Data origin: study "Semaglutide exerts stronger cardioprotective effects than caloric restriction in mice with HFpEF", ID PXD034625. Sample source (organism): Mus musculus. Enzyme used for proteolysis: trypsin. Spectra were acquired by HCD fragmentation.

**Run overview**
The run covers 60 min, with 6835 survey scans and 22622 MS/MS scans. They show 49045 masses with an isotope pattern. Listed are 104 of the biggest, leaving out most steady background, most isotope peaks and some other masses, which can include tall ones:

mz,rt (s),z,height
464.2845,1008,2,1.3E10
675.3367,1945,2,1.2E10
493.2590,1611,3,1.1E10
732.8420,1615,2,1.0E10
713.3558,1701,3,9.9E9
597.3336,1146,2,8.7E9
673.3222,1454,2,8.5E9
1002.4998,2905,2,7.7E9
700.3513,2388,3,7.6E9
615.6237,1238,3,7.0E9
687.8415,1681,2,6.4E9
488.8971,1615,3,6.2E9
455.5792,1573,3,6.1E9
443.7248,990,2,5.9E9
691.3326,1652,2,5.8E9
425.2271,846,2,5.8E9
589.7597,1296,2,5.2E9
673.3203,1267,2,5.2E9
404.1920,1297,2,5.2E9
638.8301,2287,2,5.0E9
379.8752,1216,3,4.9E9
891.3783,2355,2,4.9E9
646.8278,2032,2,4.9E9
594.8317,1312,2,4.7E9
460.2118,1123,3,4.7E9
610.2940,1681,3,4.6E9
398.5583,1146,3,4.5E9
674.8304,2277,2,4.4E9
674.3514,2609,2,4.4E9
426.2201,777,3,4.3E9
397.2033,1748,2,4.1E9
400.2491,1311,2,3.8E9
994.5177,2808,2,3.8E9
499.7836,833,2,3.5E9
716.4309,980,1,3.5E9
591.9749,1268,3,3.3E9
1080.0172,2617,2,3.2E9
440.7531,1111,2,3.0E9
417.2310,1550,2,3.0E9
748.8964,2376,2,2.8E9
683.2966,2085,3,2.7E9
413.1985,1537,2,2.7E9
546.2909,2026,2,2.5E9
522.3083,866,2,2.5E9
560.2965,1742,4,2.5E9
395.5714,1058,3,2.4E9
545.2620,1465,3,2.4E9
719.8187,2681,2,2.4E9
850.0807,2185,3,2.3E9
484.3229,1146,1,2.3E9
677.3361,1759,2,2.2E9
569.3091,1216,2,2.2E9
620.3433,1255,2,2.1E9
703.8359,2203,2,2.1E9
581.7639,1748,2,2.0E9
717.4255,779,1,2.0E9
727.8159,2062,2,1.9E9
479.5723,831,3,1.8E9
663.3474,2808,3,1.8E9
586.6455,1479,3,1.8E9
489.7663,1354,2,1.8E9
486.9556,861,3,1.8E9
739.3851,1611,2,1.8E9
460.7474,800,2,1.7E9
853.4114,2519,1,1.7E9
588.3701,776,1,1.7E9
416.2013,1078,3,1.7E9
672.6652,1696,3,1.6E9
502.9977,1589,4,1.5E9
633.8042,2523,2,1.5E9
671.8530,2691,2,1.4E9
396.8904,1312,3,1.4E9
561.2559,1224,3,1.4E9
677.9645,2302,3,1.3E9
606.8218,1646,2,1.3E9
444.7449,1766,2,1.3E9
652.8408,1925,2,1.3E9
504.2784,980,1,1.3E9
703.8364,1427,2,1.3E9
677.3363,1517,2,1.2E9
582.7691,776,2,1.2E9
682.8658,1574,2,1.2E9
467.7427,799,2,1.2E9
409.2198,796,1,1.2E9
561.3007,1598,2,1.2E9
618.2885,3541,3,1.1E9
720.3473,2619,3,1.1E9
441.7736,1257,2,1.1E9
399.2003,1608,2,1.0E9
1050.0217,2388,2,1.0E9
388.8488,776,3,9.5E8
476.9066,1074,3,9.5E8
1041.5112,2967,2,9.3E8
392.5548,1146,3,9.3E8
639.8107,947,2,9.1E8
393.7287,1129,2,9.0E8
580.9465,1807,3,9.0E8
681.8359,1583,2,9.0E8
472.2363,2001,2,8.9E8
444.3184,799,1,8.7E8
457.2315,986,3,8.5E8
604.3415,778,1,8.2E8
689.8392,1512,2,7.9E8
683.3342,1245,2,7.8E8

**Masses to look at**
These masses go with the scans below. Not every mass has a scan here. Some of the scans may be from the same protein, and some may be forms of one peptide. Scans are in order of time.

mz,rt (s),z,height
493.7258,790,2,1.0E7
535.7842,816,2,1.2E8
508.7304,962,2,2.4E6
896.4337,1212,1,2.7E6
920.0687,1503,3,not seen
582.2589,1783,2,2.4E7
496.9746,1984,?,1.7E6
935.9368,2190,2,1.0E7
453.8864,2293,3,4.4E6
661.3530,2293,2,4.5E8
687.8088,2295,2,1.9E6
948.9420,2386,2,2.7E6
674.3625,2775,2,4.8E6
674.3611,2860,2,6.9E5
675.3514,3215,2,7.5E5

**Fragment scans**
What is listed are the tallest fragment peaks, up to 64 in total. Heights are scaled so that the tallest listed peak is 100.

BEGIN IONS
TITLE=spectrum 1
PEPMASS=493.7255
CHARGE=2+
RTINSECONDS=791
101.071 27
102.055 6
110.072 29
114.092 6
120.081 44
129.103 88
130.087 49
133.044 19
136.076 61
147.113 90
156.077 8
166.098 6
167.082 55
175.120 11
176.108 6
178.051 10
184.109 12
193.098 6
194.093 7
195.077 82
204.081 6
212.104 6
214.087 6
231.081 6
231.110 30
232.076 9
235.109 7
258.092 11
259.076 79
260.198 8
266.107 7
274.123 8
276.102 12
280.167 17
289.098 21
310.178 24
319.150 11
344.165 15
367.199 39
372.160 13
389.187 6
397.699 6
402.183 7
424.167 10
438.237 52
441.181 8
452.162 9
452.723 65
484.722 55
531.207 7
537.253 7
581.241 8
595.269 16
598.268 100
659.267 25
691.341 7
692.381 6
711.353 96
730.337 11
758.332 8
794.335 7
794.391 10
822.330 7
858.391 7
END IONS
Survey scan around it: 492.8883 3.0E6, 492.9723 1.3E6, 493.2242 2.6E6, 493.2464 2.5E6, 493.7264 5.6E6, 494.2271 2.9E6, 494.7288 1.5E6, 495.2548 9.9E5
Proposed sequence: QM(+15.99)IC(+57.02)AGYK
Est. probability: 99%
Peaks accounted for: 101.07 a1; 129.10 y1-H2O; 130.09 y1-NH3; 133.04 Imm-C(cam); 136.08 Imm-Y; 147.11 y1; 204.08 internal-C(+57.02)A-CO; 212.10 b2-CH4SO; 232.08 internal-C(+57.02)A; 258.09 b2-H2O; 259.08 b2-NH3; 274.12 internal-IC(+57.02); 276.10 b2; 289.10 internal-C(+57.02)AG; 310.18 y2; 367.20 y3; 372.16 b3-NH3; 389.19 b3; 402.18 internal-IC(+57.02)AG; 438.24 y4; 452.16 internal-C(+57.02)AGY; 484.72 precursor-H2O 2+; 531.21 b4-H2O; 581.24 y5-NH3; 598.27 y5; 659.27 b6-H2O; 711.35 y6; 794.39 y7-CH4SO; 822.33 b7-H2O; 858.39 y7

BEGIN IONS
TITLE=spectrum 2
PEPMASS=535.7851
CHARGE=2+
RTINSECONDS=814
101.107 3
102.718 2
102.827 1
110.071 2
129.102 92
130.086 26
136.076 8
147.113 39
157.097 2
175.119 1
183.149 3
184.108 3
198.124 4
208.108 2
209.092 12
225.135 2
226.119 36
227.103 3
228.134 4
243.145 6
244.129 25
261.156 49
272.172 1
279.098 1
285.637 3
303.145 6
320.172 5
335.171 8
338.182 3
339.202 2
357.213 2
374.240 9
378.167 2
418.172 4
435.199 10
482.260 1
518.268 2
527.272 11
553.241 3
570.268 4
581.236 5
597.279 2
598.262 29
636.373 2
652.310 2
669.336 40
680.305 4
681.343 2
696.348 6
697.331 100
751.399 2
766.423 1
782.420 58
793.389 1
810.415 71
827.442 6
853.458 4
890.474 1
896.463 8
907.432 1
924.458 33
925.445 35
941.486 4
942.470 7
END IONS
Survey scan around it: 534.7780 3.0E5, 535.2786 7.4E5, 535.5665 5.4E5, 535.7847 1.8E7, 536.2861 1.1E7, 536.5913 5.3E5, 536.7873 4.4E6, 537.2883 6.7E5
Proposed sequence: YRDYVINK
Est. probability: 99%
Peaks accounted for: 101.11 Imm-K; 129.10 y1-H2O; 130.09 y1-NH3; 136.08 Imm-Y; 147.11 y1; 228.13 internal-IN; 243.15 y2-H2O; 244.13 y2-NH3; 261.16 y2; 279.10 internal-DY; 303.15 b2-NH3; 320.17 b2; 357.21 y3-NH3; 374.24 y3; 378.17 internal-DYV; 418.17 b3-NH3; 435.20 b3; 527.27 precursor-NH3 2+; 570.27 a4; 581.24 b4-NH3; 598.26 b4; 636.37 y5; 669.34 a5; 680.31 b5-NH3; 697.33 b5; 751.40 y6; 782.42 a6; 793.39 b6-NH3; 810.42 b6; 890.47 y7-NH3; 896.46 a7; 907.43 b7-NH3; 924.46 b7

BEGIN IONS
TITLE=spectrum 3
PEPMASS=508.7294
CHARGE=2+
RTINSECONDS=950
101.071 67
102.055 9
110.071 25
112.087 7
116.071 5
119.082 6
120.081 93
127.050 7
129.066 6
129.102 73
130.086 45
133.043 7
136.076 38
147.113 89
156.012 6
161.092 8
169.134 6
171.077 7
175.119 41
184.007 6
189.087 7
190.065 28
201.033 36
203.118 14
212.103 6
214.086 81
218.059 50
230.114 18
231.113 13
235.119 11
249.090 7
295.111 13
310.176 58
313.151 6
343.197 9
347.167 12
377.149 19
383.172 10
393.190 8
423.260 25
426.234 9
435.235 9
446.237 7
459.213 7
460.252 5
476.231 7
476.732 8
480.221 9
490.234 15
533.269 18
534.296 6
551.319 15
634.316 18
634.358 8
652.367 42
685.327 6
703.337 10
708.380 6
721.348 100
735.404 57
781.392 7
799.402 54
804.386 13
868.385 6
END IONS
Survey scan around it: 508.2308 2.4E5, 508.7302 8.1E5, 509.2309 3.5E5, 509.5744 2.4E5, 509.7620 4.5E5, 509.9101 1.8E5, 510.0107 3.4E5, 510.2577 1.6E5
Proposed sequence: GC(+57.02)M(+15.99)TQLYK
Est. probability: 99%
Peaks accounted for: 101.07 Imm-Q; 129.10 y1-H2O; 130.09 y1-NH3; 133.04 Imm-C(cam); 136.08 Imm-Y; 147.11 y1; 190.07 a2; 218.06 b2; 310.18 y2; 343.20 internal-TQL; 377.15 internal-M(+15.99)TQ; 423.26 y3; 476.73 precursor-CH4SO 2+; 480.22 y7 2+; 490.23 internal-M(+15.99)TQL; 534.30 y4-NH3; 551.32 y4; 634.36 y5-H2O; 652.37 y5; 735.40 y6-CH4SO; 781.39 y6-H2O; 799.40 y6

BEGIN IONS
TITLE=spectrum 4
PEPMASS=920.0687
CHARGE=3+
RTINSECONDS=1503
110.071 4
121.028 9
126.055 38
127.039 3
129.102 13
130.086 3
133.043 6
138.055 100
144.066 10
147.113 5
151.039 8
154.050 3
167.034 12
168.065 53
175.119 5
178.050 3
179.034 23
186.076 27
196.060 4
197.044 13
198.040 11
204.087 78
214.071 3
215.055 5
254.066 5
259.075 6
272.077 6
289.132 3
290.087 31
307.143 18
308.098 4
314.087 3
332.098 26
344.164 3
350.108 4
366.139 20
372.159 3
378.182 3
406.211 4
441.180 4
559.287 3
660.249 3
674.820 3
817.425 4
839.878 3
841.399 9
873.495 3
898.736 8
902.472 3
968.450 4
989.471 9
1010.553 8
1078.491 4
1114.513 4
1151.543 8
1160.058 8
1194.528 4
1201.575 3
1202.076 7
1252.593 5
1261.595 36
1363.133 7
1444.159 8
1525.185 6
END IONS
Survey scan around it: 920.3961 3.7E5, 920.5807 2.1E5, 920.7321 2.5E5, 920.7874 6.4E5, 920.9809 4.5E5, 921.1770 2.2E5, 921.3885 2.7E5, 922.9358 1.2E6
Proposed sequence: (-17.03)-QM(+15.99)IC(+57.02)AGYKEGGTDAC(+57.02)KGDSGGPLVC(+57.02)K
Est. probability: 90%
Peaks accounted for: 129.10 y1-H2O; 130.09 y1-NH3; 133.04 Imm-C(cam); 147.11 y1; 259.08 b2; 289.13 y2-H2O; 307.14 y2; 344.16 a3; 372.16 b3; 406.21 y3; 559.29 y11 2+; 660.25 b6; 674.82 y13 2+; 817.43 y8; 839.88 y17 2+; 898.74 precursor-CH4SO 3+; 968.45 y19 2+; 989.47 y10; 1078.49 y21 2+

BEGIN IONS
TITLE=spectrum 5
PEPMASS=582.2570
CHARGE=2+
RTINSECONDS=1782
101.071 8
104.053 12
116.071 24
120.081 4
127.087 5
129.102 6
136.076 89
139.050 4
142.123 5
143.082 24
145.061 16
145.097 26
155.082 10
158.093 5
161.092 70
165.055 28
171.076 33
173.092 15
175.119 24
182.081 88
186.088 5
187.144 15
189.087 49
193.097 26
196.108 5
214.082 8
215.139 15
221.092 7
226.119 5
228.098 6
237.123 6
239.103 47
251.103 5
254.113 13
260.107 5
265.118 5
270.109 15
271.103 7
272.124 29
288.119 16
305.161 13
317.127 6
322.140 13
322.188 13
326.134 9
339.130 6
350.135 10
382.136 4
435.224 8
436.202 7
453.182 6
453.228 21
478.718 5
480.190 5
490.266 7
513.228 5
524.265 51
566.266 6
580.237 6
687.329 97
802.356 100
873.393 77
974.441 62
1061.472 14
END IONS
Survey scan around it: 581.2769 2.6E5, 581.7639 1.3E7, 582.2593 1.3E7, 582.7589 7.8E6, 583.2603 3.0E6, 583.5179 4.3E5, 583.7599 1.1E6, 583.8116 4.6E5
Proposed sequence: ITYGMQGSSGY
Est. probability: 99%
Peaks accounted for: 101.07 Imm-Q; 104.05 Imm-M; 136.08 Imm-Y; 182.08 y1; 187.14 a2; 215.14 b2; 221.09 y2-H2O; 239.10 y2; 317.13 internal-GMQ; 322.14 internal-TYG; 326.13 y3; 435.22 b4; 453.18 internal-TYGM; 480.19 internal-YGMQ; 566.27 b5; 580.24 y6-H2O

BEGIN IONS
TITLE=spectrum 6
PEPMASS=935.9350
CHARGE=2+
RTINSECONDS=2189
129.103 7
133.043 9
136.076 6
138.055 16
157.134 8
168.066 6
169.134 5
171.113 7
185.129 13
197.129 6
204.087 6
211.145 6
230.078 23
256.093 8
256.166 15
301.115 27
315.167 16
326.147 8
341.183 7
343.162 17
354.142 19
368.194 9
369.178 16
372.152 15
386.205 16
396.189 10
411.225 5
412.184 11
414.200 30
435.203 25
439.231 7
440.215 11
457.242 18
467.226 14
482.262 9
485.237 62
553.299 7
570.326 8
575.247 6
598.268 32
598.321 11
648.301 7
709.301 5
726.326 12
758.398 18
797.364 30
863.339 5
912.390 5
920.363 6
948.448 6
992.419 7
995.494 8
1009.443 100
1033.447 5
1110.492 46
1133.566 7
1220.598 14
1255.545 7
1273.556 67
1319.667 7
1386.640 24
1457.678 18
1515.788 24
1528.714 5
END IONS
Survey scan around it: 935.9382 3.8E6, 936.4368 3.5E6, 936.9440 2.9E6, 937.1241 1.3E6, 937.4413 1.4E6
Proposed sequence: GGDLAAIYTPDAQYC(+57.02)QK
Est. probability: 99%
Peaks accounted for: 129.10 y1-H2O; 133.04 Imm-C(cam); 136.08 Imm-Y; 157.13 internal-LA-CO; 185.13 internal-LA; 230.08 b3; 256.17 internal-LAA; 315.17 a4; 343.16 b4; 386.21 a5; 396.19 b5-H2O; 412.18 internal-PDAQ; 414.20 b5; 435.20 y3; 457.24 a6; 467.23 b6-H2O; 485.24 b6; 570.33 a7; 575.25 internal-PDAQY; 598.27 y4; 598.32 b7; 709.30 y5-NH3; 726.33 y5; 797.36 y6; 912.39 y7; 992.42 y8-NH3; 1009.44 y8; 1110.49 y9; 1255.55 y10-H2O; 1273.56 y10; 1386.64 y11; 1457.68 y12; 1528.71 y13

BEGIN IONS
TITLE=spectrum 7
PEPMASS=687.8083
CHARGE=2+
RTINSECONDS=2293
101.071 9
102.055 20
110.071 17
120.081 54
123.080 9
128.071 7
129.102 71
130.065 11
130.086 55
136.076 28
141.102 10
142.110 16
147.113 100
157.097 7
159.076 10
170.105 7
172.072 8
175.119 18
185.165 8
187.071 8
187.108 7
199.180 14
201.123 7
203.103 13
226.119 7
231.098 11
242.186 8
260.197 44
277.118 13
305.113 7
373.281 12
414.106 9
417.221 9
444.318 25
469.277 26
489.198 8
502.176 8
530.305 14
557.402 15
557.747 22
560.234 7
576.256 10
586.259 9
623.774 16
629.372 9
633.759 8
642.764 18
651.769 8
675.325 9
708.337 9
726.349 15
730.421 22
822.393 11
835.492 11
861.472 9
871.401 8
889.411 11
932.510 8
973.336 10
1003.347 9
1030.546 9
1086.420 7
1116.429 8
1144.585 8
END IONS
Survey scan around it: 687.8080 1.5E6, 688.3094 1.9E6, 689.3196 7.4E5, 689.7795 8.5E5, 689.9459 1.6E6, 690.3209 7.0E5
Proposed sequence: VSEGNYDIALIK and an iron(III) ion in place of three protons (+52.911 Da), position not fixed by the fragments
Est. probability: 90%
Peaks accounted for: 129.10 y1-H2O; 130.09 y1-NH3; 136.08 Imm-Y; 147.11 y1; 187.11 b2; 242.19 y2-H2O; 260.20 y2; 373.28 y3; 444.32 y4; 557.40 y5; 835.49 y7; 932.51 y8-NH3

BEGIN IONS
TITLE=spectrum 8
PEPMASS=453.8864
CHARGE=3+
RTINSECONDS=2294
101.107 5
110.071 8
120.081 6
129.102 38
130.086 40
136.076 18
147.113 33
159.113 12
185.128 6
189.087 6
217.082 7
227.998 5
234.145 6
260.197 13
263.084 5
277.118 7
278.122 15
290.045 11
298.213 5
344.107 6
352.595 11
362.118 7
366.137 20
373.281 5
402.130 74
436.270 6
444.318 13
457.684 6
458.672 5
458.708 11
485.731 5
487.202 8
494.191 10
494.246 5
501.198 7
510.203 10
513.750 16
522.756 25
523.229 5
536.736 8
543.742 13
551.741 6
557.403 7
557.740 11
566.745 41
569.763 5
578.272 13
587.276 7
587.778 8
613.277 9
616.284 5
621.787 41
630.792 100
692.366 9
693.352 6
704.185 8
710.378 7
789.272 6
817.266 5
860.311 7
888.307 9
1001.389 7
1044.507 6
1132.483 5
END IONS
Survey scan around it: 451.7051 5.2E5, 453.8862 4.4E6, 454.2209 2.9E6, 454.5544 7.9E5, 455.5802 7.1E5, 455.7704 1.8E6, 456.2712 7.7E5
Relative to scan 7, this peptide measures about 14.96 Da lighter. The peaks in common include that scan's y1, y2, y3, y4 and y5.
Proposed sequence: VSEGNYDIALIK with a calcium ion in place of two protons (+37.947 Da) (unlocalised)
Est. probability: 90%
Peaks accounted for: 101.11 Imm-K; 129.10 y1-H2O; 130.09 y1-NH3; 136.08 Imm-Y; 147.11 y1; 159.11 a2; 185.13 internal-IA; 189.09 internal-SE-CO; 217.08 internal-SE; 260.20 y2; 298.21 internal-IAL; 373.28 y3; 444.32 y4; 485.73 y8-NH3 2+; 494.25 y8 2+; 513.75 y9-H2O 2+; 522.76 y9 2+; 557.40 y5; 578.27 y10-H2O 2+; 587.28 y10 2+; 587.78 y10 2+ isotope; 621.79 y11-H2O 2+; 630.79 y11 2+; 692.37 y6-H2O; 693.35 y6-NH3; 710.38 y6; 1044.51 y9

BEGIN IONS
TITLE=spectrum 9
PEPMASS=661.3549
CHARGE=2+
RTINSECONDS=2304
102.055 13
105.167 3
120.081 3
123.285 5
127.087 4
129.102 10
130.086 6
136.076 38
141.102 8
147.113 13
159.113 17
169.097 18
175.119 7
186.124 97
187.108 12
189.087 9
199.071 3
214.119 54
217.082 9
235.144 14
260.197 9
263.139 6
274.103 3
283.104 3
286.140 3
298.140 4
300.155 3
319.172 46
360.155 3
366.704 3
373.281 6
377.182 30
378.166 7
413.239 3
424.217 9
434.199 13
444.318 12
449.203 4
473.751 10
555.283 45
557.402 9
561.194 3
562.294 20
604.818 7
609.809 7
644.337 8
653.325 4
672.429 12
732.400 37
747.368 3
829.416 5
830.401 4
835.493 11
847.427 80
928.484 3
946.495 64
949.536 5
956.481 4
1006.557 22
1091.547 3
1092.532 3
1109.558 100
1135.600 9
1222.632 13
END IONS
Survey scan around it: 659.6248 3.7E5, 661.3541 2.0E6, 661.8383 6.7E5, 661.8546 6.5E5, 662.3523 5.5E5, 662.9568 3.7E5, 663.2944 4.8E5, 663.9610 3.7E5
Compared with scan 8, the neutral mass is about 37.94 Da lighter. Recurring here: scan 8's y1, y2, y3, y4 and y5. Moved by the same mass: scan 8's y6 to 672.43, y9 to 1006.56.
Proposed sequence: VSEGNYDIALIK
Est. probability: 99%
Peaks accounted for: 102.06 Imm-E; 129.10 y1-H2O; 130.09 y1-NH3; 136.08 Imm-Y; 147.11 y1; 159.11 a2; 169.10 b2-H2O; 187.11 b2; 260.20 y2; 274.10 internal-SEG; 298.14 b3-H2O; 300.16 internal-DIA; 373.28 y3; 413.24 internal-DIAL; 444.32 y4; 557.40 y5; 672.43 y6; 835.49 y7; 949.54 y8; 1006.56 y9; 1135.60 y10; 1222.63 y11

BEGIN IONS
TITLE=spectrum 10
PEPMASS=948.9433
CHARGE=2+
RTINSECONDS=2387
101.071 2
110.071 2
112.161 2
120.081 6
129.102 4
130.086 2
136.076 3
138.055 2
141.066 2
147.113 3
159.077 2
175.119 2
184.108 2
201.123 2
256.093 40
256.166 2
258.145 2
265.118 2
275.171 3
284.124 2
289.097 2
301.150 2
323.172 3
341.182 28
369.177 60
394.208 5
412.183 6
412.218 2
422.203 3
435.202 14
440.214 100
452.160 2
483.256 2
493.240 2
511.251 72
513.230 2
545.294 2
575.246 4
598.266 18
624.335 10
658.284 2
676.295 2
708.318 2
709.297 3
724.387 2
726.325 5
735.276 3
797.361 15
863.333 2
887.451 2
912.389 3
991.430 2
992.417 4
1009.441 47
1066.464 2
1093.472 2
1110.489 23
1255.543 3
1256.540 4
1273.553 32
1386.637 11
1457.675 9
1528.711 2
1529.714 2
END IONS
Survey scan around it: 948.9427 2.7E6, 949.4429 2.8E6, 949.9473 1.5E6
Compared with scan 6, this peptide measures about 26.02 Da heavier. Recurring here: that scan's y6, y7, y8, y9, y10, y11, y12 and y13. Moved by the same mass: scan 6's b3 to 256.09, b4 to 369.18, b5 to 440.21, b6 to 511.25, b7 to 624.34.
Proposed sequence: (+26.02)-GGDLAAIYTPDAQYC(+57.02)QK
Est. probability: 90%
Peaks accounted for: 101.07 Imm-Q; 129.10 y1-H2O; 130.09 y1-NH3; 136.08 Imm-Y; 141.07 b2; 147.11 y1; 256.09 b3; 256.17 internal-LAA; 258.15 y2-NH3; 265.12 internal-YT; 275.17 y2; 284.12 internal-PDA; 289.10 internal-C(+57.02)Q; 341.18 a4; 369.18 b4; 412.18 internal-PDAQ; 412.22 a5; 422.20 b5-H2O; 435.20 y3; 440.21 b5; 452.16 internal-QYC(+57.02); 483.26 a6; 493.24 b6-H2O; 511.25 b6; 575.25 internal-PDAQY; 598.27 y4; 624.34 b7; 709.30 y5-NH3; 726.33 y5; 735.28 internal-PDAQYC(+57.02); 797.36 y6; 912.39 y7; 991.43 y8-H2O; 992.42 y8-NH3; 1009.44 y8; 1093.47 y9-NH3; 1110.49 y9; 1255.54 y10-H2O; 1256.54 y10-H2O isotope; 1273.55 y10; 1386.64 y11; 1457.68 y12; 1528.71 y13; 1529.71 y13 isotope

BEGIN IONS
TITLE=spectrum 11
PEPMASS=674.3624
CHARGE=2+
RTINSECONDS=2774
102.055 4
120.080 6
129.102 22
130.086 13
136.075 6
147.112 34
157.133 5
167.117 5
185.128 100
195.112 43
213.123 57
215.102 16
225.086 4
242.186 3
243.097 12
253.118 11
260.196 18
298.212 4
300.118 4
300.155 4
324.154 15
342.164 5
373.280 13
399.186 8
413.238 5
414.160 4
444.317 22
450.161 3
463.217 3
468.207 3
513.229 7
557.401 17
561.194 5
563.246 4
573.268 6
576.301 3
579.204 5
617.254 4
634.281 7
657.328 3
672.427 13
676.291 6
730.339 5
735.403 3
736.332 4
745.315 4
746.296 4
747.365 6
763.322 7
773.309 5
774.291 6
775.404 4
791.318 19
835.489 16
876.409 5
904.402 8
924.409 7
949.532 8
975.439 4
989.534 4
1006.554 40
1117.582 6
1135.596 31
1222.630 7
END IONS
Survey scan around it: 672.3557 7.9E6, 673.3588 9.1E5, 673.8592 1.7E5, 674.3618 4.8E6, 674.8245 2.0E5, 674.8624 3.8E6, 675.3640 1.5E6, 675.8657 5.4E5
Compared with scan 9, this peptide measures about 26.01 Da heavier. The peaks in common include that scan's y4, y5, y6, y7, y8, y9, y10 and y11. Moved by the same mass: that scan's b2 to 213.12.
Proposed sequence: (+26.02)-VSEGNYDIALIK
Est. probability: 85%
Peaks accounted for: 102.06 Imm-E; 129.10 y1-H2O; 130.09 y1-NH3; 136.08 Imm-Y; 147.11 y1; 185.13 a2; 195.11 b2-H2O; 213.12 b2; 242.19 y2-H2O; 260.20 y2; 298.21 internal-IAL; 300.16 internal-DIA; 324.15 b3-H2O; 342.16 b3; 373.28 y3; 399.19 b4; 413.24 internal-DIAL; 444.32 y4; 450.16 internal-GNYD; 463.22 internal-YDIA; 513.23 b5; 557.40 y5; 672.43 y6; 676.29 b6; 763.32 a7; 773.31 b7-H2O; 774.29 b7-NH3; 791.32 b7; 835.49 y7; 876.41 a8; 904.40 b8; 949.53 y8; 975.44 b9; 989.53 y9-NH3; 1006.55 y9; 1117.58 y10-H2O; 1135.60 y10; 1222.63 y11

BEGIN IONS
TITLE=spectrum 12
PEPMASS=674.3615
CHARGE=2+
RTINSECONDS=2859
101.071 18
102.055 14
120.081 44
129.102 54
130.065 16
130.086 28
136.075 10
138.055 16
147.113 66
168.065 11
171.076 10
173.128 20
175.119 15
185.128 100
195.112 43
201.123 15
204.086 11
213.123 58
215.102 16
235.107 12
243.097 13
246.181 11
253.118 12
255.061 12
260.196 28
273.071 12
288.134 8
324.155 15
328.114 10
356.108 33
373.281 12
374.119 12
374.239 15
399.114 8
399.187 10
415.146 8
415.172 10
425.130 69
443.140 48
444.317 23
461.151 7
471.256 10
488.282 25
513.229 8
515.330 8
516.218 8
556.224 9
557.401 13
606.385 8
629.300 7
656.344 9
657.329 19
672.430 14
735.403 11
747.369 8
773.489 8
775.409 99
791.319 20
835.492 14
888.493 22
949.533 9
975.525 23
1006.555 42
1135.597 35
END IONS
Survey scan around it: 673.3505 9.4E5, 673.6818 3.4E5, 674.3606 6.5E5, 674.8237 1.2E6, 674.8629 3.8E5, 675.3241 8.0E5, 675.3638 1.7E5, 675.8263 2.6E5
The same precursor as scan 11. Shared peaks include scan 11's y3, y4, y5, y6, y7, y8, y9 and y10.
Proposed sequence: (+26.02)-VSEGNYDIALIK
Est. probability: 90%
Peaks accounted for: 102.06 Imm-E; 129.10 y1-H2O; 130.09 y1-NH3; 136.08 Imm-Y; 147.11 y1; 185.13 a2; 195.11 b2-H2O; 213.12 b2; 260.20 y2; 324.16 b3-H2O; 373.28 y3; 399.19 b4; 444.32 y4; 513.23 b5; 557.40 y5; 672.43 y6; 791.32 b7; 835.49 y7; 949.53 y8; 1006.56 y9; 1135.60 y10

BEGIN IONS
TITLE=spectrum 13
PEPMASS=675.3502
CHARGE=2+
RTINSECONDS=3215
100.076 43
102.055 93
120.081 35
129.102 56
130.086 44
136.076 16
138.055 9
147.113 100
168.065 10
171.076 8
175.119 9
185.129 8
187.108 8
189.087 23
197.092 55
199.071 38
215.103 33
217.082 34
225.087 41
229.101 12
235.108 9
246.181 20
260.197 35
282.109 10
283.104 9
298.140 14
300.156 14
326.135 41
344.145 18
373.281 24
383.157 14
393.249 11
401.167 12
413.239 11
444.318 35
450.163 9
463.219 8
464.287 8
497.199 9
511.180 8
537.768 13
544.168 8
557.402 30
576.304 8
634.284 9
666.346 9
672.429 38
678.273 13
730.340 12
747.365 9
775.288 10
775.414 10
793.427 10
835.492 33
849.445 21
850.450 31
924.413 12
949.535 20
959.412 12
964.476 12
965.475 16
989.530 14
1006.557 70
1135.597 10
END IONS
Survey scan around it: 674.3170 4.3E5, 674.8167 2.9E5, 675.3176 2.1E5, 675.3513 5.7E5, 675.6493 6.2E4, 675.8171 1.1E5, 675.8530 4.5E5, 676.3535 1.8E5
Relative to scan 9, the neutral mass is about 27.99 Da heavier. The peaks in common include scan 9's y3, y4, y5, y6, y7, y8, y9 and y10. Shifted by that mass: that scan's b2 to 215.10.
Proposed sequence: (+27.99)-VSEGNYDIALIK
Est. probability: 80%
Other possibilities: VS(+27.99)EGNYDIALIK, probability 10%
These differ only in where the modification sits.
Peaks accounted for, assuming the first: 100.08 a1; 102.06 Imm-E; 129.10 y1-H2O; 130.09 y1-NH3; 136.08 Imm-Y; 147.11 y1; 185.13 internal-IA; 187.11 a2; 189.09 internal-SE-CO; 197.09 b2-H2O; 199.07 internal-SE-H2O; 215.10 b2; 217.08 internal-SE; 260.20 y2; 300.16 internal-DIA; 326.14 b3-H2O; 344.15 b3; 373.28 y3; 383.16 b4-H2O; 401.17 b4; 413.24 internal-DIAL; 444.32 y4; 450.16 internal-GNYD; 463.22 internal-YDIA; 497.20 b5-H2O; 557.40 y5; 666.35 precursor-H2O 2+; 672.43 y6; 678.27 b6; 775.29 b7-H2O; 835.49 y7; 949.54 y8; 959.41 b9-H2O; 989.53 y9-NH3; 1006.56 y9; 1135.60 y10

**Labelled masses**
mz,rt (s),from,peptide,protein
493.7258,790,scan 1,QM(+15.99)IC(+57.02)AGYK,Klkb1
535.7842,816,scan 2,YRDYVINK,Klkb1
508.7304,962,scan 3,GC(+57.02)M(+15.99)TQLYK,Klkb1
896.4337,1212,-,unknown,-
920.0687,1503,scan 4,(-17.03)-QM(+15.99)IC(+57.02)AGYKEGGTDAC(+57.02)KGDSGGPLVC(+57.02)K,Klkb1
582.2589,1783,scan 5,ITYGMQGSSGY,Klkb1
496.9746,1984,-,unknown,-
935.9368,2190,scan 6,GGDLAAIYTPDAQYC(+57.02)QK,Klkb1
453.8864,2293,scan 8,"VSEGNYDIALIK and a calcium ion in place of two protons (+37.947 Da), position not fixed by the fragments",Klkb1
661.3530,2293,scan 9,VSEGNYDIALIK,Klkb1
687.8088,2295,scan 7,VSEGNYDIALIK with an iron(III) ion in place of three protons (+52.911 Da) (unlocalised),Klkb1
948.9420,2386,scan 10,(+26.02)-GGDLAAIYTPDAQYC(+57.02)QK,Klkb1
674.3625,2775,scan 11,(+26.02)-VSEGNYDIALIK,Klkb1
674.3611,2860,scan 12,(+26.02)-VSEGNYDIALIK,Klkb1
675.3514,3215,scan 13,(+27.99)-VSEGNYDIALIK (site uncertain),Klkb1

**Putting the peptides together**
- Scans 1, 2, 3, 4, 5, 6, 7, 8, 9, 10, 11, 12 and 13: 7 peptides of Plasma kallikrein (Klkb1, P26262). These scans cover residues 20-27, 33-49, 360-370, 477-488 and 552-585 of its 638 residues.